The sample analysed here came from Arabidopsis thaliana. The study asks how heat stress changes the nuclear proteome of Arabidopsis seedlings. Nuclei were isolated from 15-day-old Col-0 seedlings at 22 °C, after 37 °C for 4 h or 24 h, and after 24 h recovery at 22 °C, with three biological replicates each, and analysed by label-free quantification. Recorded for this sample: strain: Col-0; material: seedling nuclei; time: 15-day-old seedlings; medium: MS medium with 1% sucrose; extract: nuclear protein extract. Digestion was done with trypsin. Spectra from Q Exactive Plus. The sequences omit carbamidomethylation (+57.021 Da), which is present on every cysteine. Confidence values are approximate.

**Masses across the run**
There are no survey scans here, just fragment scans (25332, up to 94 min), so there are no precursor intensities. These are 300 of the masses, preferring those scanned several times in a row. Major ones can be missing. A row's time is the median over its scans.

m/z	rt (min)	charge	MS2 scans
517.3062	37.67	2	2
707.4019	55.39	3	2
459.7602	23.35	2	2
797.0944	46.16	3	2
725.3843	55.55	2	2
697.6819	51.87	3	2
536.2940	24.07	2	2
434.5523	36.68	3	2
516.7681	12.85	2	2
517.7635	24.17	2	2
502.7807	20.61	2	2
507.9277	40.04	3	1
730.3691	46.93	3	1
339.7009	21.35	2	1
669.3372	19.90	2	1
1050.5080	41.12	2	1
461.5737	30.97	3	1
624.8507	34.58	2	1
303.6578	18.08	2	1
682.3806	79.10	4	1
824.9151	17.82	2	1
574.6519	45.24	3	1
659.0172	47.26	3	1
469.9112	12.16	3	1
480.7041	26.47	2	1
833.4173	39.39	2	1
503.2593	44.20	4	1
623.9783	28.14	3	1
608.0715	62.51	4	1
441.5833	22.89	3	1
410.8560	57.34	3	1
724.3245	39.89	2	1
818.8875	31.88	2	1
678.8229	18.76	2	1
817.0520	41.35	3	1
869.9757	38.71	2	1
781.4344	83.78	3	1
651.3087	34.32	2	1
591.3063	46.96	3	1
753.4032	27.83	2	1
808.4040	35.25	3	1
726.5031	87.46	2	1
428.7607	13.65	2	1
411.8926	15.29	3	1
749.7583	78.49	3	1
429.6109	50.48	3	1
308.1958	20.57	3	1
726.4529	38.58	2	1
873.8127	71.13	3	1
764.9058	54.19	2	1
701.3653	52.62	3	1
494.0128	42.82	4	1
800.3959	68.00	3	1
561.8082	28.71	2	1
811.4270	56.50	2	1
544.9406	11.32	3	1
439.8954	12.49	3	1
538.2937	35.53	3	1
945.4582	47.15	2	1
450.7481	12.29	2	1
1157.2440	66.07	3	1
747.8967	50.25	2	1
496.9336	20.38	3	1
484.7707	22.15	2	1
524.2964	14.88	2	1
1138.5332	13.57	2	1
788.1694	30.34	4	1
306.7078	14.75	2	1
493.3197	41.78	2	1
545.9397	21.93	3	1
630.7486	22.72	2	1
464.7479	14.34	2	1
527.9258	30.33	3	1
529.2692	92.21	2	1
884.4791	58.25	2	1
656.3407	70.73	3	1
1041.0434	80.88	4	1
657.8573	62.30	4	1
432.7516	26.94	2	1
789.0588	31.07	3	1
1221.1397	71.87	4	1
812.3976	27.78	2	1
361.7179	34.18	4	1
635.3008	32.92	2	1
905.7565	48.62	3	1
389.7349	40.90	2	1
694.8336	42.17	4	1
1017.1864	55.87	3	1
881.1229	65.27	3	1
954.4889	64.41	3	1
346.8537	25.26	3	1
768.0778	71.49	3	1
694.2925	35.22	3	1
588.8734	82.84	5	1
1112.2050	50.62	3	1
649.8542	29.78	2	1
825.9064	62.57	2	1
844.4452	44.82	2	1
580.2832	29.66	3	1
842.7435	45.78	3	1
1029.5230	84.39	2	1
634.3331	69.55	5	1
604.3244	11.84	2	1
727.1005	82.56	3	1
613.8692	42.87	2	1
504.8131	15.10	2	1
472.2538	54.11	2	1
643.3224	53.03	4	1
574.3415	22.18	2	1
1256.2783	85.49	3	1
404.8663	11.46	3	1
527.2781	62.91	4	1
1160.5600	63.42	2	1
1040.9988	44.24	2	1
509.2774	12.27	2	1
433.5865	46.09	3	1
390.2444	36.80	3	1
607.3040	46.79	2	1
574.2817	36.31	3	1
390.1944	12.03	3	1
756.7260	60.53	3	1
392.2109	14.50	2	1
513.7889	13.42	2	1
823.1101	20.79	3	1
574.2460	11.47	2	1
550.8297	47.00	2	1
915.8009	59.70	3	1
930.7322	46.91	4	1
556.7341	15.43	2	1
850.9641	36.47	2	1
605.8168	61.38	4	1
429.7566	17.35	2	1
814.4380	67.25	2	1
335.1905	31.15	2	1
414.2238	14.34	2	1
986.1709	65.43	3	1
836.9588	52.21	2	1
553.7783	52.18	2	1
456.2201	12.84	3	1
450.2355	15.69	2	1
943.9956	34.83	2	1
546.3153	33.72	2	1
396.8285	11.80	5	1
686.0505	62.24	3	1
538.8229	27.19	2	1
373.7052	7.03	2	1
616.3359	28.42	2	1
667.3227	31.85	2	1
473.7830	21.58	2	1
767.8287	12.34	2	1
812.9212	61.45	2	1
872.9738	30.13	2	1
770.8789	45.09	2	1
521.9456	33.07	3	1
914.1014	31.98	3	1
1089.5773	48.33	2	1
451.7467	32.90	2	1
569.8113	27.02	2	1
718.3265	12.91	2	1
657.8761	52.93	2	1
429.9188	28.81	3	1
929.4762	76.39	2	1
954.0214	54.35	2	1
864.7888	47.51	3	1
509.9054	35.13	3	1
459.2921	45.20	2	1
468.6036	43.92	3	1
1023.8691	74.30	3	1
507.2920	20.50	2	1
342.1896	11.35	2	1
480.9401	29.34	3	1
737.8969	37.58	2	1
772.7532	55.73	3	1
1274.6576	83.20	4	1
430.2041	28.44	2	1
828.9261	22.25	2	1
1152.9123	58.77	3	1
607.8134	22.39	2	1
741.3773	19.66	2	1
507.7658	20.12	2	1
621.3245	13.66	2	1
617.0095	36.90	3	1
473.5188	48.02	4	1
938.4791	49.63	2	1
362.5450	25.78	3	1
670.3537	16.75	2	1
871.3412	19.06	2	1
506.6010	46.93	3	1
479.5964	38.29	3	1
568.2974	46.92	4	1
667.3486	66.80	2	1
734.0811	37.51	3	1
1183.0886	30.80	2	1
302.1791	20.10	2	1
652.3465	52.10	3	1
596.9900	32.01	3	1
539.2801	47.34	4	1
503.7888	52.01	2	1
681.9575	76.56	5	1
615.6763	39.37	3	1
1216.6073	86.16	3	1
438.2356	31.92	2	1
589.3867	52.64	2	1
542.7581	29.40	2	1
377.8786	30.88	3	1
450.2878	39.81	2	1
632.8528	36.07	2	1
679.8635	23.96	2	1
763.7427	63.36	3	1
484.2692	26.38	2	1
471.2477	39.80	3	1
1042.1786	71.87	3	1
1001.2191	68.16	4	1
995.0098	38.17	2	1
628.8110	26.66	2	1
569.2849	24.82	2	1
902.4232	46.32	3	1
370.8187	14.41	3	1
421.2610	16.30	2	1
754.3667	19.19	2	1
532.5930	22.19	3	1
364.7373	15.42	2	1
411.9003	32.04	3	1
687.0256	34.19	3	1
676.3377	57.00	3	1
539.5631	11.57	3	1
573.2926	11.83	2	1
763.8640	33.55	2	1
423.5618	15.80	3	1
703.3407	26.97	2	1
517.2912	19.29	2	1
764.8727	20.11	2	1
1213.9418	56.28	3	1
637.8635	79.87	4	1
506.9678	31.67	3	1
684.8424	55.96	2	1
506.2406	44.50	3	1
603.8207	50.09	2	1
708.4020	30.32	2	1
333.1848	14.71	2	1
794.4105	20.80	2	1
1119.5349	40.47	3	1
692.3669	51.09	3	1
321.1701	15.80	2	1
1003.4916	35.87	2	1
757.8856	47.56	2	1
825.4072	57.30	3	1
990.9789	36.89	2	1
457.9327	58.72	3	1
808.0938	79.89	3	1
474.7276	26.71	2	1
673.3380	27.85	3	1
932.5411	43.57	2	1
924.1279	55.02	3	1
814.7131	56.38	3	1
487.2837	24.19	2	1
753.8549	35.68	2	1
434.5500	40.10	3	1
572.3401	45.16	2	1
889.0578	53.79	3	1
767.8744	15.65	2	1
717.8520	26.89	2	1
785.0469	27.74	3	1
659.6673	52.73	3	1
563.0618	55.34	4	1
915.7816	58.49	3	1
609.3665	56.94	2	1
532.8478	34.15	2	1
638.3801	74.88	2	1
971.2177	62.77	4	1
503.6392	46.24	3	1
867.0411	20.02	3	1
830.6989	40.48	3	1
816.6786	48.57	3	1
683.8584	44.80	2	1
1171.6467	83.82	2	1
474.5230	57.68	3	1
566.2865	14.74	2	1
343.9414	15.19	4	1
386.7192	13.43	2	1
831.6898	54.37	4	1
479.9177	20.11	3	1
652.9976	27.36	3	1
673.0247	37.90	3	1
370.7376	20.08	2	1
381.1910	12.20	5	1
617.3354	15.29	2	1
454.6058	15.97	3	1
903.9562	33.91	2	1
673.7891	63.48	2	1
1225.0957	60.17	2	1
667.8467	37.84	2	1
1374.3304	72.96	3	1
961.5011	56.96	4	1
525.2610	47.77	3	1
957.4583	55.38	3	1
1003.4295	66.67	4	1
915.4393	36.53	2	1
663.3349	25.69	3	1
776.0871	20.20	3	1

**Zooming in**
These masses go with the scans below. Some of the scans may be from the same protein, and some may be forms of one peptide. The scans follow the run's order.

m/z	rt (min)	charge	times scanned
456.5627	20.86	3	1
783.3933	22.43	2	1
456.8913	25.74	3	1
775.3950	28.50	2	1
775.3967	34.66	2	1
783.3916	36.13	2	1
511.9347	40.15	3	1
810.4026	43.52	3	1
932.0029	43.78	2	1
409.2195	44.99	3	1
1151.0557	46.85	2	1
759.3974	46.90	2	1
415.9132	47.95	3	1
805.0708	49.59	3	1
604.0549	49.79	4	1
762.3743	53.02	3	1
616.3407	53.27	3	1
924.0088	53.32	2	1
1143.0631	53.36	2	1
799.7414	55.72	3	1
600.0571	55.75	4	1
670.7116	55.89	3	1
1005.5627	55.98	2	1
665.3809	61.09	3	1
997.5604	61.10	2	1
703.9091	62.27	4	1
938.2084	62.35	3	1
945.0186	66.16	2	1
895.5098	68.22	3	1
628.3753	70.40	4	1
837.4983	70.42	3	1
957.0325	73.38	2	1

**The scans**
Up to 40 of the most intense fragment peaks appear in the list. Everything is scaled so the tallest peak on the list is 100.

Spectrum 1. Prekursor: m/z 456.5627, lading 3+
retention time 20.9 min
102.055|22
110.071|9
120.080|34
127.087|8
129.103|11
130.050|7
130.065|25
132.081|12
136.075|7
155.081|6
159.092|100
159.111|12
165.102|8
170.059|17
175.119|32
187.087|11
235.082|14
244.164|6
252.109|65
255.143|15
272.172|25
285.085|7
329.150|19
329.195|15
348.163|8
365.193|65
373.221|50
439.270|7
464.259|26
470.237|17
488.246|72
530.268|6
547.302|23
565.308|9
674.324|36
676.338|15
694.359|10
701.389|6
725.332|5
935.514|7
Fragment ions:
- E immonium, 102.055
- H immonium, 110.071
- W immonium, 159.092
- y1, 175.119
- b2-NH3, 235.082
- b2, 252.109
- y2-NH3, 255.143
- y2, 272.172
- y5-NH3++, 329.150
- b3-NH3, 348.163
- b3, 365.193
- y3, 373.221
- b4, 464.259
- y4-H2O, 470.237
- y4, 488.246
- b5-H2O, 547.302
- b5, 565.308
- y5, 674.324
- b6-H2O, 676.338
- b6, 694.359
Ranking: {"NHIVTEWDTPR": "99%"}
Source protein: (S)-2-hydroxy-acid oxidase (AT9943_LOCUS11023, A0A7G2EKV9)

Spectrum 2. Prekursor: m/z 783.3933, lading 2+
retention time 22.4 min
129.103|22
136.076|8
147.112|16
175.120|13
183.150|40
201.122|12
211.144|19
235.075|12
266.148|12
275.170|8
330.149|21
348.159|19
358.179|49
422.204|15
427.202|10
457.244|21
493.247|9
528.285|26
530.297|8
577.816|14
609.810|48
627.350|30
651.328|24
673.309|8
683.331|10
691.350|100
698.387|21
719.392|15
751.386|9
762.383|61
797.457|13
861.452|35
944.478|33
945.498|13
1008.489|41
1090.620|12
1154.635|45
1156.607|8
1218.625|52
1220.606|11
Fragment ions:
- y1-H2O, 129.103
- y1, 147.112
- b2, 201.122
- y2, 275.170
- y3, 422.204
- y4, 493.247
- y5-CH4SO, 530.297
- y12-CH4SO++, 651.328
- y12++, 683.331
- y6, 691.350
- y7-CH4SO, 698.387
- precursor-CH4SO++, 751.386
- y7, 762.383
- y8, 861.452
Ranking: {"ISMPIM(+31.99)VAPTAM(+15.99)QK": "70%", "ISM(+31.99)PIMVAPTAM(+15.99)QK": "15%"}
Too few site-determining ions to place the modification firmly.
Source protein: (S)-2-hydroxy-acid oxidase (AT9943_LOCUS11023, A0A7G2EKV9)

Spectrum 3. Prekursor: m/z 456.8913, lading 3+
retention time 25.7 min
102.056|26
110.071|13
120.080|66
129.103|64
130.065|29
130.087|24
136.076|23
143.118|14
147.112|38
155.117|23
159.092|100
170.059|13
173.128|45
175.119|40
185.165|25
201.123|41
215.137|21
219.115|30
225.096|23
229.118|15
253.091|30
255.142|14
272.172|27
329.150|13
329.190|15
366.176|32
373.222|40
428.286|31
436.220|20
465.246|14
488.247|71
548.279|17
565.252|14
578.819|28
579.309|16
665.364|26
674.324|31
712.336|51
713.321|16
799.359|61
Against scan 1, this peptide measures about 0.99 Da heavier. Recurring here: that scan's y1, y2, y3, y4 and y5. Shifted by that mass: that scan's b2 to 253.091, b3 to 366.176, b4 to 465.246.
Fragment ions:
- E immonium, 102.056
- H immonium, 110.071
- W immonium, 159.092
- y1, 175.119
- a2, 225.096
- b2, 253.091
- y2-NH3, 255.142
- y2, 272.172
- y5-NH3++, 329.150
- b3, 366.176
- y3, 373.222
- b4, 465.246
- y4, 488.247
- b5-H2O, 548.279
- y5, 674.324
Ranking: {"N(+0.98)HIVTEWDTPR": "98%"}
Source protein: (S)-2-hydroxy-acid oxidase (AT9943_LOCUS11023, A0A7G2EKV9)

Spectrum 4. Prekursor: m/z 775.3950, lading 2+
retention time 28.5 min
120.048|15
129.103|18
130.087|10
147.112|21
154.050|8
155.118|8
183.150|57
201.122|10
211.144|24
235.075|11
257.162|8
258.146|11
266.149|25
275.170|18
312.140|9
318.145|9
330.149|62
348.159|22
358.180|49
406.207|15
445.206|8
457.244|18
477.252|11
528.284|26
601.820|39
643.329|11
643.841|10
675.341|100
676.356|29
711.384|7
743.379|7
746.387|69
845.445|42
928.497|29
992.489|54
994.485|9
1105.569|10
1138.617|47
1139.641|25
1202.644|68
Fragment ions:
- y1-H2O, 129.103
- y1-NH3, 130.087
- y1, 147.112
- int PI-CO, 183.150
- b2, 201.122
- int PI, 211.144
- int SM(+15.99), 235.075
- y2-H2O, 257.162
- y2-NH3, 258.146
- y2, 275.170
- int M(+15.99)VA, 318.145
- b3-H2O, 330.149
- b3, 348.159
- int M(+15.99)PI, 358.180
- y3, 406.207
- b4, 445.206
- int PIM(+15.99)V, 457.244
- y4, 477.252
- int PIM(+15.99)VA, 528.284
- y11++, 601.820
- y6, 675.341
- y7, 746.387
- y8, 845.445
- y9, 992.489
- y10, 1105.569
- y11-CH4SO, 1138.617
- y11, 1202.644
Ranking: {"ISM(+15.99)PIM(+15.99)VAPTAMQK": "99%"}
Source protein: (S)-2-hydroxy-acid oxidase (AT9943_LOCUS11023, A0A7G2EKV9)

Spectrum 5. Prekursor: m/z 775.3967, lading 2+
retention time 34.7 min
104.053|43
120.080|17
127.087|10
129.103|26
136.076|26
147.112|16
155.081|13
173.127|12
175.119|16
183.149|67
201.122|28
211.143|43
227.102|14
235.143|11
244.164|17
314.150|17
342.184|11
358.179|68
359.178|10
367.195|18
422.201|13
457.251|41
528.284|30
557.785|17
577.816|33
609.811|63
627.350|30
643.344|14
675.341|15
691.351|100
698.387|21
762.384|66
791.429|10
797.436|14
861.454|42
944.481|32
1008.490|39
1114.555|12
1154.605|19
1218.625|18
Fragment ions:
- M immonium, 104.053
- y1-H2O, 129.103
- y1, 147.112
- a2, 173.127
- int PI-CO, 183.149
- b2, 201.122
- int PI, 211.143
- b3-H2O, 314.150
- int MPI, 342.184
- int PIM(+15.99), 358.179
- y3, 422.201
- int PIM(+15.99)V, 457.251
- int PIM(+15.99)VA, 528.284
- y11-CH4SO++, 577.816
- y11++, 609.811
- y6-CH4SO, 627.350
- y12++, 675.341
- y6, 691.351
- y7-CH4SO, 698.387
- y7, 762.384
- y8, 861.454
- y9, 1008.490
- y11, 1218.625
Ranking: {"ISMPIM(+15.99)VAPTAM(+15.99)QK": "99%"}
Source protein: (S)-2-hydroxy-acid oxidase (AT9943_LOCUS11023, A0A7G2EKV9)

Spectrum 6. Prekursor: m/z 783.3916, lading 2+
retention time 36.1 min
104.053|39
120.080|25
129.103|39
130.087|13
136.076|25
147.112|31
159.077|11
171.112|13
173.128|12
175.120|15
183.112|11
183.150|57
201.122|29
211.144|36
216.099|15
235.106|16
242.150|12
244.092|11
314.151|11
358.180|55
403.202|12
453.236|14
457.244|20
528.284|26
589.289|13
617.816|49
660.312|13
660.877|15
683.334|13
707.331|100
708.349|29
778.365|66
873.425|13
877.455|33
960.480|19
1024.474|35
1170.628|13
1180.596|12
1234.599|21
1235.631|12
Compared with scan 5, this peptide measures about 15.99 Da heavier. The peaks in common include that scan's b2 and y1. Shifted by that mass: scan 5's y6 to 707.331, y7 to 778.365, y8 to 877.455, y9 to 1024.474, y11 to 1234.599.
Fragment ions:
- M immonium, 104.053
- y1-H2O, 129.103
- y1-NH3, 130.087
- y1, 147.112
- int VA, 171.112
- a2, 173.128
- b2-H2O, 183.112
- int PI-CO, 183.150
- b2, 201.122
- int PI, 211.144
- b3-H2O, 314.151
- int PIM(+15.99), 358.180
- int PIM(+15.99)V, 457.244
- int PIM(+15.99)VA, 528.284
- y11++, 617.816
- y12++, 683.334
- y6, 707.331
- y7, 778.365
- y8, 877.455
- y9-CH4SO, 960.480
- y9, 1024.474
- y11, 1234.599
Ranking: {"ISMPIM(+15.99)VAPTAM(+31.99)QK": "85%"}
Source protein: (S)-2-hydroxy-acid oxidase (AT9943_LOCUS11023, A0A7G2EKV9)

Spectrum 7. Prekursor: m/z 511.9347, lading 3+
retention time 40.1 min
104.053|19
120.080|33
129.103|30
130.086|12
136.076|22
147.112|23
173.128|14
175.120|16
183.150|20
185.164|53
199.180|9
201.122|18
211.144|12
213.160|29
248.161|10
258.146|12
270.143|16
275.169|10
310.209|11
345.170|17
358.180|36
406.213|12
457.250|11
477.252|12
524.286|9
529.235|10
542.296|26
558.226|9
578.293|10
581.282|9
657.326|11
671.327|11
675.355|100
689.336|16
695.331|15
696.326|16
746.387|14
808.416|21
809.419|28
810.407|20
Compared with scan 4, this peptide measures about 15.99 Da lighter. Recurring here: scan 4's b2, y1, y2, y3, y4, y6 and y7.
Fragment ions:
- M immonium, 104.053
- y1-H2O, 129.103
- y1-NH3, 130.086
- y1, 147.112
- a2, 173.128
- int PI-CO, 183.150
- b2, 201.122
- int PI, 211.144
- y2-NH3, 258.146
- int APT, 270.143
- y2, 275.169
- int PIM(+15.99), 358.180
- y3, 406.213
- y4, 477.252
- b5-H2O, 524.286
- b5, 542.296
- y5, 578.293
- y6-H2O, 657.326
- b6-H2O, 671.327
- y6, 675.355
- b6, 689.336
- y7, 746.387
Ranking: {"ISMPIM(+15.99)VAPTAMQK": "90%", "ISM(+15.99)PIMVAPTAMQK": "5%"}
Too few site-determining ions to place the modification firmly.
Source protein: (S)-2-hydroxy-acid oxidase (AT9943_LOCUS11023, A0A7G2EKV9)

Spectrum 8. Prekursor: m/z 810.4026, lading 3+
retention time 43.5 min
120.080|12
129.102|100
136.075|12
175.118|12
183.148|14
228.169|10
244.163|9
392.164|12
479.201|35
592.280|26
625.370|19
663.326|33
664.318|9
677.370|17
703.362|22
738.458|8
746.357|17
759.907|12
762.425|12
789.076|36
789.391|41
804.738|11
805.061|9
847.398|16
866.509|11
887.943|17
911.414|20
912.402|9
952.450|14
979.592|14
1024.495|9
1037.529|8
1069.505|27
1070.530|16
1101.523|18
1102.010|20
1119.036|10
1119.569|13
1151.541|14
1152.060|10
Fragment ions:
- F immonium, 120.080
- y1, 175.118
- b2, 228.169
- y3, 392.164
- y4, 479.201
- y5, 592.280
- y6, 663.326
- b11++, 703.362
- b12++, 759.907
- precursor-CH4SO+++, 789.076
- precursor-NH3+++, 804.738
- y8, 911.414
- y9, 1024.495
- y18++, 1101.523
- b19-H2O++, 1119.036
Ranking: {"KVLQM(+15.99)LRDEFELTM(+15.99)ALSGCR": "90%"}
Source protein: (S)-2-hydroxy-acid oxidase (AT9943_LOCUS11023, A0A7G2EKV9) (or a close relative)

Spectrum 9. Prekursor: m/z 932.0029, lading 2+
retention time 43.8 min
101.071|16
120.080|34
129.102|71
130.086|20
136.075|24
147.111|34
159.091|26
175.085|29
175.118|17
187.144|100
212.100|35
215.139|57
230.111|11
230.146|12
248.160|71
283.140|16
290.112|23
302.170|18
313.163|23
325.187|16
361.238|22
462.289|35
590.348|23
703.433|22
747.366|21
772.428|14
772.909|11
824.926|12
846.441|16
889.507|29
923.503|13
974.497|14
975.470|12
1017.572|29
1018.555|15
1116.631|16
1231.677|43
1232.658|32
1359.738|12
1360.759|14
Fragment ions:
- Q immonium, 101.071
- y1-H2O, 129.102
- y1-NH3, 130.086
- y1, 147.111
- W immonium, 159.091
- a2, 187.144
- int QT-H2O, 212.100
- b2, 215.139
- int QT, 230.111
- y2-H2O, 230.146
- y2, 248.160
- int SW(+15.99), 290.112
- b3, 302.170
- y3, 361.238
- y4, 462.289
- y5, 590.348
- y6, 703.433
- b6, 747.366
- y12-H2O++, 772.428
- y12-NH3++, 772.909
- y13++, 824.926
- b7, 846.441
- y7, 889.507
- precursor-NH3++, 923.503
- b8, 974.497
- y8, 1017.572
- y9, 1116.631
- y10, 1231.677
- y11, 1359.738
Ranking: {"TLSW(+15.99)KDVQWLQTITK": "90%"}
Source protein: (S)-2-hydroxy-acid oxidase (AT9943_LOCUS11023, A0A7G2EKV9)

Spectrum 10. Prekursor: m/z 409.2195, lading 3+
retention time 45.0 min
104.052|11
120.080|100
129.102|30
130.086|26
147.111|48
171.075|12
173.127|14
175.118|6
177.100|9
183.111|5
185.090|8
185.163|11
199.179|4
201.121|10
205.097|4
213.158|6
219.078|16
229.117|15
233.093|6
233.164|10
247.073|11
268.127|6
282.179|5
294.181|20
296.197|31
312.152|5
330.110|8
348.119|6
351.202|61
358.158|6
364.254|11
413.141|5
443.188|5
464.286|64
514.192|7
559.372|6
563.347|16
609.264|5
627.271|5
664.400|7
Fragment ions:
- M immonium, 104.052
- F immonium, 120.080
- y1-H2O, 129.102
- y1-NH3, 130.086
- y1, 147.111
- int GF-CO, 177.100
- int VL-CO, 185.163
- a2, 201.121
- int GF, 205.097
- int VL, 213.158
- int DM-CO, 219.078
- b2, 229.117
- int MT, 233.093
- int DM, 247.073
- y5++, 282.179
- y2, 294.181
- int DMT-H2O, 330.110
- int DMT, 348.119
- y3, 351.202
- b4-H2O, 443.188
- y4, 464.286
- y5, 563.347
- y6, 664.400
Ranking: {"IDMTTTVLGFK": "99%"}
Source protein: (S)-2-hydroxy-acid oxidase (AT9943_LOCUS11023, A0A7G2EKV9)

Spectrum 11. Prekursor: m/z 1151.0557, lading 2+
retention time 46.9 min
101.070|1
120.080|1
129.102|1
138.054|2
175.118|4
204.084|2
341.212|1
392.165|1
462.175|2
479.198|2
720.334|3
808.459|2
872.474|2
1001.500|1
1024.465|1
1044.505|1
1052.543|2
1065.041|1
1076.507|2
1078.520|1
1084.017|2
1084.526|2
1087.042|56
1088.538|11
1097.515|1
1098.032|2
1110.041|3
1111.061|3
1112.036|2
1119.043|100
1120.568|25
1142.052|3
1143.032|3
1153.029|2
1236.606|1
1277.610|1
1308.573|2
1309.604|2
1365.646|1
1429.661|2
Compared with scan 8, the neutral mass is about 128.09 Da lighter. The peaks in common include scan 8's y1, y3 and y4.
Fragment ions:
- Q immonium, 101.070
- F immonium, 120.080
- y1, 175.118
- b3, 341.212
- y3, 392.165
- y4-NH3, 462.175
- y4, 479.198
- b7-CH4SO, 808.459
- b7, 872.474
- b8, 1001.500
- y9, 1024.465
- precursor-CH4SO++, 1119.043
- precursor-H2O++, 1142.052
- b10, 1277.610
- y12, 1429.661
Ranking: {"VLQM(+15.99)LRDEFELTM(+15.99)ALSGCR": "90%"}
Source protein: (S)-2-hydroxy-acid oxidase (AT9943_LOCUS11023, A0A7G2EKV9) (or a close relative)

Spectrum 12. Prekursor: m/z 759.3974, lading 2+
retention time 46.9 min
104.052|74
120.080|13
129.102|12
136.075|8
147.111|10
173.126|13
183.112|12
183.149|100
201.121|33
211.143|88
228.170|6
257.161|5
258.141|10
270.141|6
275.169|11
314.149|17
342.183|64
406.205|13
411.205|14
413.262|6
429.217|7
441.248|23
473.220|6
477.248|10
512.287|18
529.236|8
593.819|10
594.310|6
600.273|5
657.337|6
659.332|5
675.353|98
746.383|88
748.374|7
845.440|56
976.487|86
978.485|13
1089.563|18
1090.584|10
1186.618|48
Compared with scan 7, the neutral mass is about 16.00 Da lighter. Recurring here: that scan's b2, y1, y2, y3, y4, y6 and y7.
Fragment ions:
- M immonium, 104.052
- y1-H2O, 129.102
- y1, 147.111
- a2, 173.126
- b2-H2O, 183.112
- int PI-CO, 183.149
- b2, 201.121
- int PI, 211.143
- y2-H2O, 257.161
- y2-NH3, 258.141
- int APT, 270.141
- y2, 275.169
- b3-H2O, 314.149
- int MPI, 342.183
- y3, 406.205
- b4-H2O, 411.205
- b4, 429.217
- int PIMV, 441.248
- int MPIM, 473.220
- y4, 477.248
- int PIMVA, 512.287
- int PTAMQ, 529.236
- y11++, 593.819
- y6-H2O, 657.337
- y12++, 659.332
- y6, 675.353
- y7, 746.383
- y8, 845.440
- y9, 976.487
- y10, 1089.563
- y11, 1186.618
Ranking: {"ISMPIMVAPTAMQK": "99%"}
Source protein: (S)-2-hydroxy-acid oxidase (AT9943_LOCUS11023, A0A7G2EKV9)

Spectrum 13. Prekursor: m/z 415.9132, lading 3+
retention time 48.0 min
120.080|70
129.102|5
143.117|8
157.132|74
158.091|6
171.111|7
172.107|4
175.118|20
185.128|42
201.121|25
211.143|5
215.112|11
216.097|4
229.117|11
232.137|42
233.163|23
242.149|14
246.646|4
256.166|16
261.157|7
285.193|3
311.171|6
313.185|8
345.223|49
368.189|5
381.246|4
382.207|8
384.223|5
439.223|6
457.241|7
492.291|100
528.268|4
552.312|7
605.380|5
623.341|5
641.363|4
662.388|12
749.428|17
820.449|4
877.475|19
Fragment ions:
- F immonium, 120.080
- int LG-CO, 143.117
- a2, 157.132
- y1-NH3, 158.091
- int LG, 171.111
- y1, 175.118
- b2, 185.128
- y2-NH3, 215.112
- int GAS, 216.097
- y2, 232.137
- int IF-CO, 233.163
- int ALG, 242.149
- y4++, 246.646
- b3, 256.166
- int IF, 261.157
- int ALGA, 313.185
- y3, 345.223
- y4, 492.291
- y5, 605.380
- b8-H2O, 623.341
- b8, 641.363
- y6, 662.388
- y7, 749.428
- y9, 877.475
Ranking: {"ALALGASGIFIGR": "99%"}
Source protein: (S)-2-hydroxy-acid oxidase (AT9943_LOCUS11023, A0A7G2EKV9) (or a close relative)

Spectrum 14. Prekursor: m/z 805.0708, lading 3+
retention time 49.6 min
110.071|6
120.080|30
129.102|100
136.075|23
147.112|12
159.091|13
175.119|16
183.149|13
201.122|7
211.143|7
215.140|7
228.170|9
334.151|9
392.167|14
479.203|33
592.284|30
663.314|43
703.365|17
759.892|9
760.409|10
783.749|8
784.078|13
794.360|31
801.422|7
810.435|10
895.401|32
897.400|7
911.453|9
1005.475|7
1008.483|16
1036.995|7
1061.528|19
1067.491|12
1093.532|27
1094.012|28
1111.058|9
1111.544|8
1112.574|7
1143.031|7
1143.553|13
Compared with scan 8, this peptide measures about 16.00 Da lighter. The peaks in common include scan 8's b2, b11++, b12++, y1, y3, y4, y5 and y6. Shifted by that mass, divided by the ion's charge: that scan's y8 to 895.401, y9 to 1008.483, y18++ to 1093.532.
Fragment ions:
- F immonium, 120.080
- y1, 175.119
- int LS, 201.122
- b2-NH3, 211.143
- int LT, 215.140
- b2, 228.170
- y3, 392.167
- y4, 479.203
- y5, 592.284
- y6, 663.314
- b11++, 703.365
- b12++, 759.892
- y7, 794.360
- b13-H2O++, 801.422
- b13++, 810.435
- y8, 895.401
- b15++, 911.453
- y9, 1008.483
- y17++, 1036.995
- y18++, 1093.532
- b19-H2O++, 1111.058
- b19-NH3++, 1111.544
- b9-NH3, 1112.574
- y19++, 1143.031
Ranking: {"KVLQM(+15.99)LRDEFELTMALSGCR": "99%"}
Source protein: (S)-2-hydroxy-acid oxidase (AT9943_LOCUS11023, A0A7G2EKV9) (or a close relative)

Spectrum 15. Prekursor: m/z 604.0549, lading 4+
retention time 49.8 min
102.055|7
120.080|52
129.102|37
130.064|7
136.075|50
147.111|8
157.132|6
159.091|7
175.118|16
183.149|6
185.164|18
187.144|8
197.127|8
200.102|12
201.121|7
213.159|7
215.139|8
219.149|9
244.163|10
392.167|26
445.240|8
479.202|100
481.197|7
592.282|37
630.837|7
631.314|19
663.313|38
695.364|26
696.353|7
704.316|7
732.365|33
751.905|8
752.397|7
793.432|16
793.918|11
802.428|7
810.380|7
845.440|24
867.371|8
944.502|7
The same neutral mass as scan 14, at another charge and at about the same time. A modification may sit on another residue here, which would move the fragments between the two sites. The peaks in common include that scan's y1, y3, y4, y5 and y6.
Fragment ions:
- E immonium, 102.055
- F immonium, 120.080
- y1, 175.118
- int VL-CO, 185.164
- int LT-CO, 187.144
- int LT-H2O, 197.127
- int LS, 201.121
- int VL, 213.159
- int LT, 215.139
- y3, 392.167
- y4, 479.202
- y5, 592.282
- b10++, 630.837
- y6, 663.313
- b11++, 695.364
- b12++, 751.905
- b13-H2O++, 793.432
- b13-NH3++, 793.918
- b13++, 802.428
Ranking: {"KVLQMLRDEFELTM(+15.99)ALSGCR": "90%"}
Source protein: (S)-2-hydroxy-acid oxidase (AT9943_LOCUS11023, A0A7G2EKV9) (or a close relative)

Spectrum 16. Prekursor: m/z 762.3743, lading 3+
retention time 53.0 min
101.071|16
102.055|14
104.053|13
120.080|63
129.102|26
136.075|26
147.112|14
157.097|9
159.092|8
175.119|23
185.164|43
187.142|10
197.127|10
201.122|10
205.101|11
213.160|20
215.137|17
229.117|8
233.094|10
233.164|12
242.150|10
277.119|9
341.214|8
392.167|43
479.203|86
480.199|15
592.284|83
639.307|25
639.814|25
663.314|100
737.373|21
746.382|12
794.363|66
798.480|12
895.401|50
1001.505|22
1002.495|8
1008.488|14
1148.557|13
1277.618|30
Compared with scan 11, the neutral mass is about 16.00 Da lighter. Recurring here: that scan's b3, b8, b10, y1, y3 and y4. Shifted by that mass: scan 11's y9 to 1008.488.
Fragment ions:
- Q immonium, 101.071
- E immonium, 102.055
- M immonium, 104.053
- F immonium, 120.080
- y1, 175.119
- a2, 185.164
- int LT-CO, 187.142
- int LT-H2O, 197.127
- int LS, 201.122
- int TM-CO, 205.101
- b2, 213.160
- int LT, 215.137
- int TM, 233.094
- int LQ, 242.150
- int EF, 277.119
- b3, 341.214
- y3, 392.167
- y4, 479.203
- y5, 592.284
- b10++, 639.307
- b10++ isotope, 639.814
- y6, 663.314
- b12-H2O++, 737.373
- b12++, 746.382
- y7, 794.363
- y8, 895.401
- b8, 1001.505
- y9, 1008.488
- b9, 1148.557
- b10, 1277.618
Ranking: {"VLQM(+15.99)LRDEFELTMALSGCR": "99%"}
Source protein: (S)-2-hydroxy-acid oxidase (AT9943_LOCUS11023, A0A7G2EKV9) (or a close relative)

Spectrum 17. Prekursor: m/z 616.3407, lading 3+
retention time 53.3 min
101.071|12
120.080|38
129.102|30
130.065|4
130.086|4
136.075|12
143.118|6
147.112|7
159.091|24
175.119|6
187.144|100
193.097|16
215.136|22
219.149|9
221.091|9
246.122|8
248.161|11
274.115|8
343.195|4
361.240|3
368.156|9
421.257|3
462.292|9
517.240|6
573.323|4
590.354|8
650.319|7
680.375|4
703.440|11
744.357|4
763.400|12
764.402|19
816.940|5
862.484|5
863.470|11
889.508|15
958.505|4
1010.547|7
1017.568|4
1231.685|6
Relative to scan 9, the neutral mass is about 15.99 Da lighter. The peaks in common include scan 9's y2, y3, y4, y5, y6, y7, y8 and y10. Moved by the same mass, divided by the ion's charge: scan 9's b8 to 958.505, y13++ to 816.940.
Fragment ions:
- Q immonium, 101.071
- y1-H2O, 129.102
- y1-NH3, 130.086
- y1, 147.112
- W immonium, 159.091
- a2, 187.144
- b2, 215.136
- y2, 248.161
- int KDV, 343.195
- y3, 361.240
- y4, 462.292
- int SWKD, 517.240
- y5-NH3, 573.323
- y5, 590.354
- y11++, 680.375
- y6, 703.440
- y13++, 816.940
- y7, 889.508
- b8, 958.505
- y8, 1017.568
- y10, 1231.685
Ranking: {"TLSWKDVQWLQTITK": "99%"}
Source protein: (S)-2-hydroxy-acid oxidase (AT9943_LOCUS11023, A0A7G2EKV9)

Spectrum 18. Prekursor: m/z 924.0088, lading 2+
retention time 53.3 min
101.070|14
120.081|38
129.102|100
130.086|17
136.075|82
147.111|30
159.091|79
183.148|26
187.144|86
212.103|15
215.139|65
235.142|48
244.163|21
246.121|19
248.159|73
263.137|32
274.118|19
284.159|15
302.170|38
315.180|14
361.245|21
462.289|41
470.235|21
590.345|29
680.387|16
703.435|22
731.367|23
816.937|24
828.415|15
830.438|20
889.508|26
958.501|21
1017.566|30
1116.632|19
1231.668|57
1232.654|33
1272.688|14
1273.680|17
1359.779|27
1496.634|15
Same neutral mass as scan 17, in a different charge state and at about the same time. The peaks in common include that scan's y4, y5, y6, y7, y8, y10, y11++ and y13++.
Fragment ions:
- Q immonium, 101.070
- y1-H2O, 129.102
- y1-NH3, 130.086
- y1, 147.111
- W immonium, 159.091
- a2, 187.144
- b2, 215.139
- int SW-CO, 246.121
- y2, 248.159
- int SW, 274.118
- b3-H2O, 284.159
- b3, 302.170
- int WK, 315.180
- y3, 361.245
- y4, 462.289
- b4-H2O, 470.235
- y5, 590.345
- y11++, 680.387
- y6, 703.435
- b6, 731.367
- y13++, 816.937
- b7, 830.438
- y7, 889.508
- b8, 958.501
- y8, 1017.566
- y9, 1116.632
- y10, 1231.668
- y11, 1359.779
Ranking: {"TLSWKDVQWLQTITK": "99%"}
Source protein: (S)-2-hydroxy-acid oxidase (AT9943_LOCUS11023, A0A7G2EKV9)

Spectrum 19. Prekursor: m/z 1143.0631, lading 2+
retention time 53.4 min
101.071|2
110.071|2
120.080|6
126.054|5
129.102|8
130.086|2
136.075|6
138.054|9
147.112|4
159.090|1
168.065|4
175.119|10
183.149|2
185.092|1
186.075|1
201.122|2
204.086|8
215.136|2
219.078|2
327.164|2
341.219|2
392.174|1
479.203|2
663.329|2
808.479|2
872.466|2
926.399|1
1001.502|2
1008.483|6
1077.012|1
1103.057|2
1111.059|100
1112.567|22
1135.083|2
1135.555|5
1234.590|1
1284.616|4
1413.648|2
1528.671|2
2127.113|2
Same neutral mass as scan 16, at another charge and at about the same time. The peaks in common include that scan's b3, b8, y1, y3, y4, y6 and y9.
Fragment ions:
- Q immonium, 101.071
- F immonium, 120.080
- y1, 175.119
- b3, 341.219
- y3, 392.174
- y4, 479.203
- y6, 663.329
- b7, 872.466
- b8, 1001.502
- y9, 1008.483
- precursor-CH4SO++, 1111.059
- y11, 1284.616
- y12, 1413.648
- y13, 1528.671
Ranking: {"VLQM(+15.99)LRDEFELTMALSGCR": "99%"}
Source protein: (S)-2-hydroxy-acid oxidase (AT9943_LOCUS11023, A0A7G2EKV9) (or a close relative)

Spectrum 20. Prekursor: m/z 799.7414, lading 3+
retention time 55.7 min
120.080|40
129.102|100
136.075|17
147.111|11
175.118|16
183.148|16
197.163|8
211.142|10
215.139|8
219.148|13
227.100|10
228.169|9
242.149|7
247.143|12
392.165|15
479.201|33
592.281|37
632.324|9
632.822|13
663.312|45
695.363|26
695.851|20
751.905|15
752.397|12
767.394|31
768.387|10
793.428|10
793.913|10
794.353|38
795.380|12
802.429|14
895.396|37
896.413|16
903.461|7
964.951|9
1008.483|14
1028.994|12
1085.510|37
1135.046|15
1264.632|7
Relative to scan 15, the neutral mass is about 15.99 Da lighter. The peaks in common include scan 15's b11++, b12++, b13++, y1, y3, y4, y5 and y6.
Fragment ions:
- F immonium, 120.080
- y1, 175.118
- b2-NH3, 211.142
- int LT, 215.139
- b2, 228.169
- int LQ, 242.149
- y3, 392.165
- y4, 479.201
- y5, 592.281
- y6, 663.312
- b11++, 695.363
- b12++, 751.905
- b13-H2O++, 793.428
- b13-NH3++, 793.913
- y7, 794.353
- b13++, 802.429
- y8, 895.396
- b15++, 903.461
- y16++, 964.951
- y9, 1008.483
- y17++, 1028.994
- y18++, 1085.510
- y19++, 1135.046
Ranking: {"KVLQMLRDEFELTMALSGCR": "99%"}
Source protein: (S)-2-hydroxy-acid oxidase (AT9943_LOCUS11023, A0A7G2EKV9) (or a close relative)

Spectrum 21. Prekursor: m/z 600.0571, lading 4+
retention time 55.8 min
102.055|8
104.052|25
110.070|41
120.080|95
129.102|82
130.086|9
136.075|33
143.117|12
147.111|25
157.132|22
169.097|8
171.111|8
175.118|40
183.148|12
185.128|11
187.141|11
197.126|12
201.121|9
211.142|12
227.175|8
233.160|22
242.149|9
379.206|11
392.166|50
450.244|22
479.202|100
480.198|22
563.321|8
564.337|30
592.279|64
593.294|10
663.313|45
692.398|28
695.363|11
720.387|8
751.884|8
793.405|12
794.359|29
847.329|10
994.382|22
The same neutral mass as scan 20, at another charge and at about the same time. Shared peaks include that scan's b11++, y1, y3, y4, y5, y6 and y7.
Fragment ions:
- E immonium, 102.055
- M immonium, 104.052
- F immonium, 120.080
- int AL-CO, 157.132
- y1, 175.118
- int AL, 185.128
- int LS, 201.121
- b2-NH3, 211.142
- int LQ, 242.149
- y3, 392.166
- y4, 479.202
- y5, 592.279
- y6, 663.313
- b11++, 695.363
- b13-H2O++, 793.405
- y7, 794.359
Ranking: {"KVLQMLRDEFELTMALSGCR": "90%"}
Source protein: (S)-2-hydroxy-acid oxidase (AT9943_LOCUS11023, A0A7G2EKV9) (or a close relative)

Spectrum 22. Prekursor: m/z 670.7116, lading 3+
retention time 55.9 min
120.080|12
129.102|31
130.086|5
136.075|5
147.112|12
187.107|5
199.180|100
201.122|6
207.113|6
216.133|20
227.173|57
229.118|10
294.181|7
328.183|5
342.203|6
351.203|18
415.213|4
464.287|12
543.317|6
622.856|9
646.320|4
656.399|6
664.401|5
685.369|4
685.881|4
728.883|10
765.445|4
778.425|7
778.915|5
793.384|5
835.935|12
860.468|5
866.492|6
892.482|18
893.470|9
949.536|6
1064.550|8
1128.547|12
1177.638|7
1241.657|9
Relative to scan 10, this peptide measures about 784.48 Da heavier. The peaks in common include scan 10's y1, y2, y3, y4 and y6.
Fragment ions:
- F immonium, 120.080
- y1-H2O, 129.102
- y1-NH3, 130.086
- y1, 147.112
- int VS, 187.107
- a2, 199.180
- int TV, 201.122
- int SK, 216.133
- b2, 227.173
- int ID, 229.118
- y2, 294.181
- int LID, 342.203
- y3, 351.203
- y4, 464.287
- y6, 664.401
- y12++, 685.369
- y13++, 728.883
- y7, 765.445
- y14++, 778.425
- y15++, 835.935
- y8, 866.492
- y16++, 892.482
- y9-CH4SO, 949.536
- y10, 1128.547
- y11-CH4SO, 1177.638
- y11, 1241.657
Ranking: {"ILIDVSKIDM(+15.99)TTTVLGFK": "99%"}
Source protein: (S)-2-hydroxy-acid oxidase (AT9943_LOCUS11023, A0A7G2EKV9)

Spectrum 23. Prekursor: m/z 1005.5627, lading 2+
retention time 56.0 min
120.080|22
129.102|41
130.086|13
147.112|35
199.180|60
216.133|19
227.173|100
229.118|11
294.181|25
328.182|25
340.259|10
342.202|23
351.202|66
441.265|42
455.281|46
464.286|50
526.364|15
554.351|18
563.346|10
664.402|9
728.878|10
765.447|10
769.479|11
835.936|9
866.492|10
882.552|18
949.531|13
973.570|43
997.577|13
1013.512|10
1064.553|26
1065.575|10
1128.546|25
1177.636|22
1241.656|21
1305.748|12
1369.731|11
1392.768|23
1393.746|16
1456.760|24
The same neutral mass as scan 22, at another charge and at about the same time. Recurring here: that scan's y4, y6, y7, y8, y10, y11, y13++ and y15++.
Fragment ions:
- F immonium, 120.080
- y1-H2O, 129.102
- y1-NH3, 130.086
- y1, 147.112
- a2, 199.180
- int SK, 216.133
- b2, 227.173
- int ID, 229.118
- y2, 294.181
- int IDV, 328.182
- b3, 340.259
- int LID, 342.202
- y3, 351.202
- int LIDV, 441.265
- b4, 455.281
- y4, 464.286
- b5, 554.351
- y5, 563.346
- y6, 664.402
- y13++, 728.878
- y7, 765.447
- b7, 769.479
- y15++, 835.936
- y8, 866.492
- b8, 882.552
- y9-CH4SO, 949.531
- b9, 997.577
- y9, 1013.512
- y10-CH4SO, 1064.553
- y10, 1128.546
- y11-CH4SO, 1177.636
- y11, 1241.656
- y12, 1369.731
- y13-CH4SO, 1392.768
- y13, 1456.760
Ranking: {"ILIDVSKIDM(+15.99)TTTVLGFK": "99%"}
Source protein: (S)-2-hydroxy-acid oxidase (AT9943_LOCUS11023, A0A7G2EKV9)

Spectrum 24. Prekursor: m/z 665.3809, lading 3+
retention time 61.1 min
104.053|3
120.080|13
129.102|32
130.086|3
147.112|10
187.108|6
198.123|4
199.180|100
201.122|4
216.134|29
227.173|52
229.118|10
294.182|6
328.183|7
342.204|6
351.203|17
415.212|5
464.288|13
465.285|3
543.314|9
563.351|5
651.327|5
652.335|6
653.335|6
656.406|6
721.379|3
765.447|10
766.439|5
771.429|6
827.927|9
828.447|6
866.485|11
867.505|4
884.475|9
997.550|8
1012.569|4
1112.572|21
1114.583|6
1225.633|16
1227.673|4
Against scan 23, the neutral mass is about 15.99 Da lighter. The peaks in common include that scan's b2, y1, y2, y3, y4, y5, y7 and y8. Moved by the same mass, divided by the ion's charge: scan 23's y10 to 1112.572, y15++ to 827.927.
Fragment ions:
- M immonium, 104.053
- F immonium, 120.080
- y1-H2O, 129.102
- y1-NH3, 130.086
- y1, 147.112
- int VS, 187.108
- int SK-H2O, 198.123
- a2, 199.180
- int TV, 201.122
- int SK, 216.134
- b2, 227.173
- int ID, 229.118
- y2, 294.182
- int IDV, 328.183
- y3, 351.203
- y4, 464.288
- y5, 563.351
- y7, 765.447
- y15++, 827.927
- y8, 866.485
- y16++, 884.475
- y9, 997.550
- y10, 1112.572
- y11, 1225.633
Ranking: {"ILIDVSKIDMTTTVLGFK": "99%"}
Source protein: (S)-2-hydroxy-acid oxidase (AT9943_LOCUS11023, A0A7G2EKV9)

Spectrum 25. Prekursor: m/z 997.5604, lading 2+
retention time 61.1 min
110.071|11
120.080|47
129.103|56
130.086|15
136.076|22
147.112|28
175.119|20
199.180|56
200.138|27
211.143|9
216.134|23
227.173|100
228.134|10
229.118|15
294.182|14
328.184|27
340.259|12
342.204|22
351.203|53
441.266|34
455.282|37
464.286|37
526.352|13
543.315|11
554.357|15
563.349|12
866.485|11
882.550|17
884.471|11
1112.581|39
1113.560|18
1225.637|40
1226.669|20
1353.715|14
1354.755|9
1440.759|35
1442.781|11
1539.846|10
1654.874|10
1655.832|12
Same neutral mass as scan 24, in a different charge state and at about the same time. Recurring here: scan 24's y2, y3, y4, y5, y8, y10, y11 and y16++.
Fragment ions:
- F immonium, 120.080
- y1-H2O, 129.103
- y1-NH3, 130.086
- y1, 147.112
- a2, 199.180
- int SK, 216.134
- b2, 227.173
- int ID, 229.118
- y2, 294.182
- int IDV, 328.184
- b3, 340.259
- y3, 351.203
- int LIDV, 441.266
- b4, 455.282
- y4, 464.286
- b5, 554.357
- y5, 563.349
- y8, 866.485
- b8, 882.550
- y16++, 884.471
- y10, 1112.581
- y11, 1225.637
- y12, 1353.715
- y13, 1440.759
- y14, 1539.846
- y15, 1654.874
Ranking: {"ILIDVSKIDMTTTVLGFK": "90%"}
Source protein: (S)-2-hydroxy-acid oxidase (AT9943_LOCUS11023, A0A7G2EKV9)

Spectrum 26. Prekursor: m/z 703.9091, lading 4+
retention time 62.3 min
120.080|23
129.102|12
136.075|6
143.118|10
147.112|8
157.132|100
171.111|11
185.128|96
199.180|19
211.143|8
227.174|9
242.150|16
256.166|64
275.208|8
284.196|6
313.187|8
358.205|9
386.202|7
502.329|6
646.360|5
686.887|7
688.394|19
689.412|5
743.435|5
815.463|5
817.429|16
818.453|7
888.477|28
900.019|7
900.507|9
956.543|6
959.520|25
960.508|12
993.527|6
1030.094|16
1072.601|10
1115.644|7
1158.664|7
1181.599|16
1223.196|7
Compared with scan 13, the neutral mass is about 1566.89 Da heavier. Shared peaks include that scan's b2 and b3. Shifted by that mass, divided by the ion's charge: that scan's y4++ to 1030.094 (y20++ here).
Fragment ions:
- F immonium, 120.080
- y1-H2O, 129.102
- int LG-CO, 143.118
- y1, 147.112
- a2, 157.132
- int LG, 171.111
- b2, 185.128
- int ALG, 242.150
- b3, 256.166
- y2, 275.208
- int ALGA, 313.187
- y11+++, 358.205
- y5, 502.329
- y14-NH3++, 686.887
- y7, 688.394
- y25+++, 815.463
- y8, 817.429
- y9, 888.477
- y18++, 900.019
- y19++, 956.543
- y10, 959.520
- y20++, 1030.094
- y11, 1072.601
- y23++, 1158.664
Ranking: {"ALALGASGIFIGRPVVFALAAEGEAGVKK": "99%"}
Source protein: (S)-2-hydroxy-acid oxidase (AT9943_LOCUS11023, A0A7G2EKV9)

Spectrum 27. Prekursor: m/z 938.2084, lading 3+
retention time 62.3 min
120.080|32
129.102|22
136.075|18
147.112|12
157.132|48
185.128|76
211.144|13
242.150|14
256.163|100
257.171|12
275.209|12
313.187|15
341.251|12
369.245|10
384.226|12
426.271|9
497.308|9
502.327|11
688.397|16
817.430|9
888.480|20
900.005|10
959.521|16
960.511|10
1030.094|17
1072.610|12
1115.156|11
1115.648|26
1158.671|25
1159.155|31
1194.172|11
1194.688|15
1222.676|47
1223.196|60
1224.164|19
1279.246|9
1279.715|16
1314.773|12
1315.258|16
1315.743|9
The same neutral mass as scan 26, in a different charge state and at about the same time. The peaks in common include scan 26's y7, y8, y9, y10, y11, y18++, y20++ and y23++.
Fragment ions:
- F immonium, 120.080
- y1-H2O, 129.102
- y1, 147.112
- a2, 157.132
- b2, 185.128
- int ALG, 242.150
- b3, 256.163
- y2, 275.209
- int ALGA, 313.187
- b4, 369.245
- b5, 426.271
- b6, 497.308
- y5, 502.327
- y7, 688.397
- y8, 817.430
- y9, 888.480
- y18++, 900.005
- y10, 959.521
- y20++, 1030.094
- y11, 1072.610
- y22++, 1115.156
- y22++ isotope, 1115.648
- y23++, 1158.671
- y24++, 1194.172
- y25++, 1222.676
- y26++, 1279.246
- y27++, 1314.773
Ranking: {"ALALGASGIFIGRPVVFALAAEGEAGVKK": "99%"}
Source protein: (S)-2-hydroxy-acid oxidase (AT9943_LOCUS11023, A0A7G2EKV9)

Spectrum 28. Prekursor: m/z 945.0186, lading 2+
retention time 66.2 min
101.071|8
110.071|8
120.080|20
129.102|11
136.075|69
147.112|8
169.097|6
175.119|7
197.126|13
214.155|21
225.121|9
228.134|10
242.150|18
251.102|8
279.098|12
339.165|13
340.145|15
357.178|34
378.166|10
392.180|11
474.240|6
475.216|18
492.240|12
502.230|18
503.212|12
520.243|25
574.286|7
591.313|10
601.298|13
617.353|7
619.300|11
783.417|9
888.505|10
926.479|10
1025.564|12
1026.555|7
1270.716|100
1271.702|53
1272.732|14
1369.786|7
Fragment ions:
- a1, 101.071
- y1-H2O, 129.102
- Y immonium, 136.075
- y1, 147.112
- int PA, 169.097
- int VP, 197.126
- a2, 214.155
- b2-NH3, 225.121
- b2, 242.150
- int DY-CO, 251.102
- int DY, 279.098
- b3-H2O, 339.165
- b3-NH3, 340.145
- b3, 357.178
- int DYV, 378.166
- int LDY, 392.180
- int DYVP, 475.216
- b4-H2O, 502.230
- b4-NH3, 503.212
- b4, 520.243
- a5, 591.313
- b5-H2O, 601.298
- y5, 617.353
- b5, 619.300
- y8, 888.505
- y12, 1270.716
- y13, 1369.786
Ranking: {"QLDYVPATISALEE(+14.02)VVK": "20%", "QLDYVPATISALE(+14.02)EVVK": "20%"}
Too few site-determining ions to place the modification firmly.
Source protein: (S)-2-hydroxy-acid oxidase (AT9943_LOCUS11023, A0A7G2EKV9) (or a close relative), if the peptide is right

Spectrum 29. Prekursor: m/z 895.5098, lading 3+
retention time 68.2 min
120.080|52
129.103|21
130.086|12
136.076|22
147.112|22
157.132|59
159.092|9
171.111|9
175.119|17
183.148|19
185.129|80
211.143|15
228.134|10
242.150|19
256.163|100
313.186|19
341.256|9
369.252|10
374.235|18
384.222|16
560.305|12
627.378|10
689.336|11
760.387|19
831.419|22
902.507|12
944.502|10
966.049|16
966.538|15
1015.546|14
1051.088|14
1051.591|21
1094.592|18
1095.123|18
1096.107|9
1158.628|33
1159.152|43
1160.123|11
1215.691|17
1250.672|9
Relative to scan 27, the neutral mass is about 128.10 Da lighter. Recurring here: scan 27's b2, b3, b4 and y1. Moved by the same mass: that scan's y5 to 374.235 (y4 here), y7 to 560.305 (y6 here), y8 to 689.336 (y7 here), y9 to 760.387 (y8 here), y10 to 831.419 (y9 here).
Fragment ions:
- F immonium, 120.080
- y1-H2O, 129.103
- y1-NH3, 130.086
- y1, 147.112
- a2, 157.132
- int LG, 171.111
- b2, 185.129
- int AGV, 228.134
- int ALG, 242.150
- b3, 256.163
- int ALGA, 313.186
- a4, 341.256
- b4, 369.252
- y4, 374.235
- y6, 560.305
- y7, 689.336
- y8, 760.387
- y9, 831.419
- y10, 944.502
- y19++, 966.049
- y11, 1015.546
- y21++, 1051.088
- y21++ isotope, 1051.591
- y22++, 1094.592
- y24++, 1158.628
Ranking: {"ALALGASGIFIGRPVVFALAAEGEAGVK": "99%"}
Source protein: (S)-2-hydroxy-acid oxidase (AT9943_LOCUS11023, A0A7G2EKV9)

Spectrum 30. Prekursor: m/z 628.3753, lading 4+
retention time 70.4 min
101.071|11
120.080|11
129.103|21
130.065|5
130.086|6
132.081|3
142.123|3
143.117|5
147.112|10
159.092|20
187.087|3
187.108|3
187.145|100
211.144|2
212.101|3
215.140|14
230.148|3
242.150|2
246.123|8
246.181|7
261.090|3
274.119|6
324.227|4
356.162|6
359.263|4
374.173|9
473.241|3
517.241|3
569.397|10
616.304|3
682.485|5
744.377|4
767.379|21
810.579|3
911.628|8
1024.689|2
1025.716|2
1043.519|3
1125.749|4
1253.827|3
Relative to scan 18, this peptide measures about 663.47 Da heavier. The peaks in common include scan 18's b2 and y1. Moved by the same mass: scan 18's y2 to 911.628 (y8 here), y4 to 1125.749 (y10 here), y5 to 1253.827 (y11 here).
Fragment ions:
- Q immonium, 101.071
- y1-H2O, 129.103
- y1-NH3, 130.086
- y1, 147.112
- W immonium, 159.092
- a2, 187.145
- int LP, 211.144
- b2, 215.140
- int TK, 230.148
- int LQ, 242.150
- int SW-CO, 246.123
- y2, 246.181
- int SW, 274.119
- int LPI, 324.227
- y3, 359.263
- int SWKD, 517.241
- y5, 569.397
- y6, 682.485
- y7, 810.579
- y8, 911.628
- y10, 1125.749
- y11, 1253.827
Ranking: {"TLSWKDVQWLQTITKLPILVK": "99%"}
Source protein: (S)-2-hydroxy-acid oxidase (AT9943_LOCUS11023, A0A7G2EKV9)

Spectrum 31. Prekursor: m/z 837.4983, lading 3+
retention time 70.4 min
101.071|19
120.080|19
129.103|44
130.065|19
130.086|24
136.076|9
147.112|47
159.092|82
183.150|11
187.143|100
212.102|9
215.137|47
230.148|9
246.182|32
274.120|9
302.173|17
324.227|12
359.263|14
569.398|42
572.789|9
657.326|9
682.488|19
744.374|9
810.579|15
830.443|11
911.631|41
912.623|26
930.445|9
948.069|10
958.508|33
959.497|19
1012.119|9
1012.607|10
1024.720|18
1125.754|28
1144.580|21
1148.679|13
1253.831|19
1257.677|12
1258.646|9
Same neutral mass as scan 30, at another charge and at about the same time. The peaks in common include that scan's y2, y3, y5, y6, y7, y8, y10 and y11.
Fragment ions:
- Q immonium, 101.071
- y1-H2O, 129.103
- y1-NH3, 130.086
- y1, 147.112
- W immonium, 159.092
- a2, 187.143
- b2, 215.137
- int TK, 230.148
- y2, 246.182
- int SW, 274.120
- b3, 302.173
- int LPI, 324.227
- y3, 359.263
- y5, 569.398
- b9++, 572.789
- y6, 682.488
- y7, 810.579
- b7, 830.443
- y8, 911.631
- y16++, 948.069
- b8, 958.508
- y17++, 1012.119
- y9, 1024.720
- y10, 1125.754
- b9, 1144.580
- y19++, 1148.679
- y11, 1253.831
- b10, 1257.677
Ranking: {"TLSWKDVQWLQTITKLPILVK": "99%"}
Source protein: (S)-2-hydroxy-acid oxidase (AT9943_LOCUS11023, A0A7G2EKV9)

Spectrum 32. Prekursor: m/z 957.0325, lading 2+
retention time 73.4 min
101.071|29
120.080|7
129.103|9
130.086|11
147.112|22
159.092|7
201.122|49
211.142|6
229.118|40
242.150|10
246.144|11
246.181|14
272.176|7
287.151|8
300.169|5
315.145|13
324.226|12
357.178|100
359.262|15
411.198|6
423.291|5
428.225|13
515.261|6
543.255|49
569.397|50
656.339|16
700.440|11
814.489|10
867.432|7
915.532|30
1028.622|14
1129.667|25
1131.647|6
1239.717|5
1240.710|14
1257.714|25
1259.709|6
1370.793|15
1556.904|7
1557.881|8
Fragment ions:
- Q immonium, 101.071
- y1-H2O, 129.103
- y1-NH3, 130.086
- y1, 147.112
- W immonium, 159.092
- a2, 201.122
- int PI, 211.142
- b2, 229.118
- int IQ, 242.150
- y2, 246.181
- int WL-CO, 272.176
- int QW-CO, 287.151
- int WL, 300.169
- int QW, 315.145
- int PIL, 324.226
- b3, 357.178
- y3, 359.262
- a4, 515.261
- b4, 543.255
- y5, 569.397
- b5, 656.339
- y6, 700.440
- y7, 814.489
- b7-H2O, 867.432
- y8, 915.532
- y9, 1028.622
- y10, 1129.667
- y11-H2O, 1239.717
- y11-NH3, 1240.710
- y11, 1257.714
- y12, 1370.793
- y13, 1556.904
Ranking: {"DIQWLQTITNMPILVK": "99%"}
Source protein: (S)-2-hydroxy-acid oxidase (AT9943_LOCUS11023, A0A7G2EKV9)

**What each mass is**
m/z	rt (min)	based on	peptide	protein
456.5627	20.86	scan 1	NHIVTEWDTPR	(S)-2-hydroxy-acid oxidase (A0A7G2EKV9)
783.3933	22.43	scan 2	ISMPIM(+31.99)VAPTAM(+15.99)QK (site uncertain)	(S)-2-hydroxy-acid oxidase (A0A7G2EKV9)
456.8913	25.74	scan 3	N(+0.98)HIVTEWDTPR	(S)-2-hydroxy-acid oxidase (A0A7G2EKV9)
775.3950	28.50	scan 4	ISM(+15.99)PIM(+15.99)VAPTAMQK	(S)-2-hydroxy-acid oxidase (A0A7G2EKV9)
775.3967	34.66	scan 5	ISMPIM(+15.99)VAPTAM(+15.99)QK	(S)-2-hydroxy-acid oxidase (A0A7G2EKV9)
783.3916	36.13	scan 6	ISMPIM(+15.99)VAPTAM(+31.99)QK	(S)-2-hydroxy-acid oxidase (A0A7G2EKV9)
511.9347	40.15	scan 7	ISMPIM(+15.99)VAPTAMQK (site uncertain)	(S)-2-hydroxy-acid oxidase (A0A7G2EKV9)
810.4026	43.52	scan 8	KVLQM(+15.99)LRDEFELTM(+15.99)ALSGCR	(S)-2-hydroxy-acid oxidase (A0A7G2EKV9) (or a close relative)
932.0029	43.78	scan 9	TLSW(+15.99)KDVQWLQTITK	(S)-2-hydroxy-acid oxidase (A0A7G2EKV9)
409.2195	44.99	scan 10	IDMTTTVLGFK	(S)-2-hydroxy-acid oxidase (A0A7G2EKV9)
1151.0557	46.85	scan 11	VLQM(+15.99)LRDEFELTM(+15.99)ALSGCR	(S)-2-hydroxy-acid oxidase (A0A7G2EKV9) (or a close relative)
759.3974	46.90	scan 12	ISMPIMVAPTAMQK	(S)-2-hydroxy-acid oxidase (A0A7G2EKV9)
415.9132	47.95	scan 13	ALALGASGIFIGR	(S)-2-hydroxy-acid oxidase (A0A7G2EKV9) (or a close relative)
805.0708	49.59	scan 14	KVLQM(+15.99)LRDEFELTMALSGCR	(S)-2-hydroxy-acid oxidase (A0A7G2EKV9) (or a close relative)
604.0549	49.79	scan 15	KVLQMLRDEFELTM(+15.99)ALSGCR	(S)-2-hydroxy-acid oxidase (A0A7G2EKV9) (or a close relative)
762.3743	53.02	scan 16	VLQM(+15.99)LRDEFELTMALSGCR	(S)-2-hydroxy-acid oxidase (A0A7G2EKV9) (or a close relative)
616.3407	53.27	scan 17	TLSWKDVQWLQTITK	(S)-2-hydroxy-acid oxidase (A0A7G2EKV9)
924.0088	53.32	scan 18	TLSWKDVQWLQTITK	(S)-2-hydroxy-acid oxidase (A0A7G2EKV9)
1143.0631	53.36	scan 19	VLQM(+15.99)LRDEFELTMALSGCR	(S)-2-hydroxy-acid oxidase (A0A7G2EKV9) (or a close relative)
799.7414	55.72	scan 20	KVLQMLRDEFELTMALSGCR	(S)-2-hydroxy-acid oxidase (A0A7G2EKV9) (or a close relative)
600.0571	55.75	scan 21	KVLQMLRDEFELTMALSGCR	(S)-2-hydroxy-acid oxidase (A0A7G2EKV9) (or a close relative)
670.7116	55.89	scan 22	ILIDVSKIDM(+15.99)TTTVLGFK	(S)-2-hydroxy-acid oxidase (A0A7G2EKV9)
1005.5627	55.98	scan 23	ILIDVSKIDM(+15.99)TTTVLGFK	(S)-2-hydroxy-acid oxidase (A0A7G2EKV9)
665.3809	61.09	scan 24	ILIDVSKIDMTTTVLGFK	(S)-2-hydroxy-acid oxidase (A0A7G2EKV9)
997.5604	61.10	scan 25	ILIDVSKIDMTTTVLGFK	(S)-2-hydroxy-acid oxidase (A0A7G2EKV9)
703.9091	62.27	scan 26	ALALGASGIFIGRPVVFALAAEGEAGVKK	(S)-2-hydroxy-acid oxidase (A0A7G2EKV9)
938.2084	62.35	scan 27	ALALGASGIFIGRPVVFALAAEGEAGVKK	(S)-2-hydroxy-acid oxidase (A0A7G2EKV9)
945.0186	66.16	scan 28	QLDYVPATISALEE(+14.02)VVK (only a guess)	(S)-2-hydroxy-acid oxidase (A0A7G2EKV9) (or a close relative), if the peptide is right
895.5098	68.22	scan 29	ALALGASGIFIGRPVVFALAAEGEAGVK	(S)-2-hydroxy-acid oxidase (A0A7G2EKV9)
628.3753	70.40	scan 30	TLSWKDVQWLQTITKLPILVK	(S)-2-hydroxy-acid oxidase (A0A7G2EKV9)
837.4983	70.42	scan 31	TLSWKDVQWLQTITKLPILVK	(S)-2-hydroxy-acid oxidase (A0A7G2EKV9)
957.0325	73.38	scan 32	DIQWLQTITNMPILVK	(S)-2-hydroxy-acid oxidase (A0A7G2EKV9)

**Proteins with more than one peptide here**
- Scans 1, 2, 3, 4, 5, 6, 7, 8, 9, 10, 11, 12, 13, 14, 15, 16, 17, 18, 19, 20, 21, 22, 23, 24, 25, 26, 27, 29, 30, 31 and 32: 12 peptides of (S)-2-hydroxy-acid oxidase (AT9943_LOCUS11023, A0A7G2EKV9). These scans cover residues 215-230, 297-344, 352-362, 428-459 and 587-607 of its 744 residues. 3 of the peptides could also come from a close relative. Scan 28 may belong here too.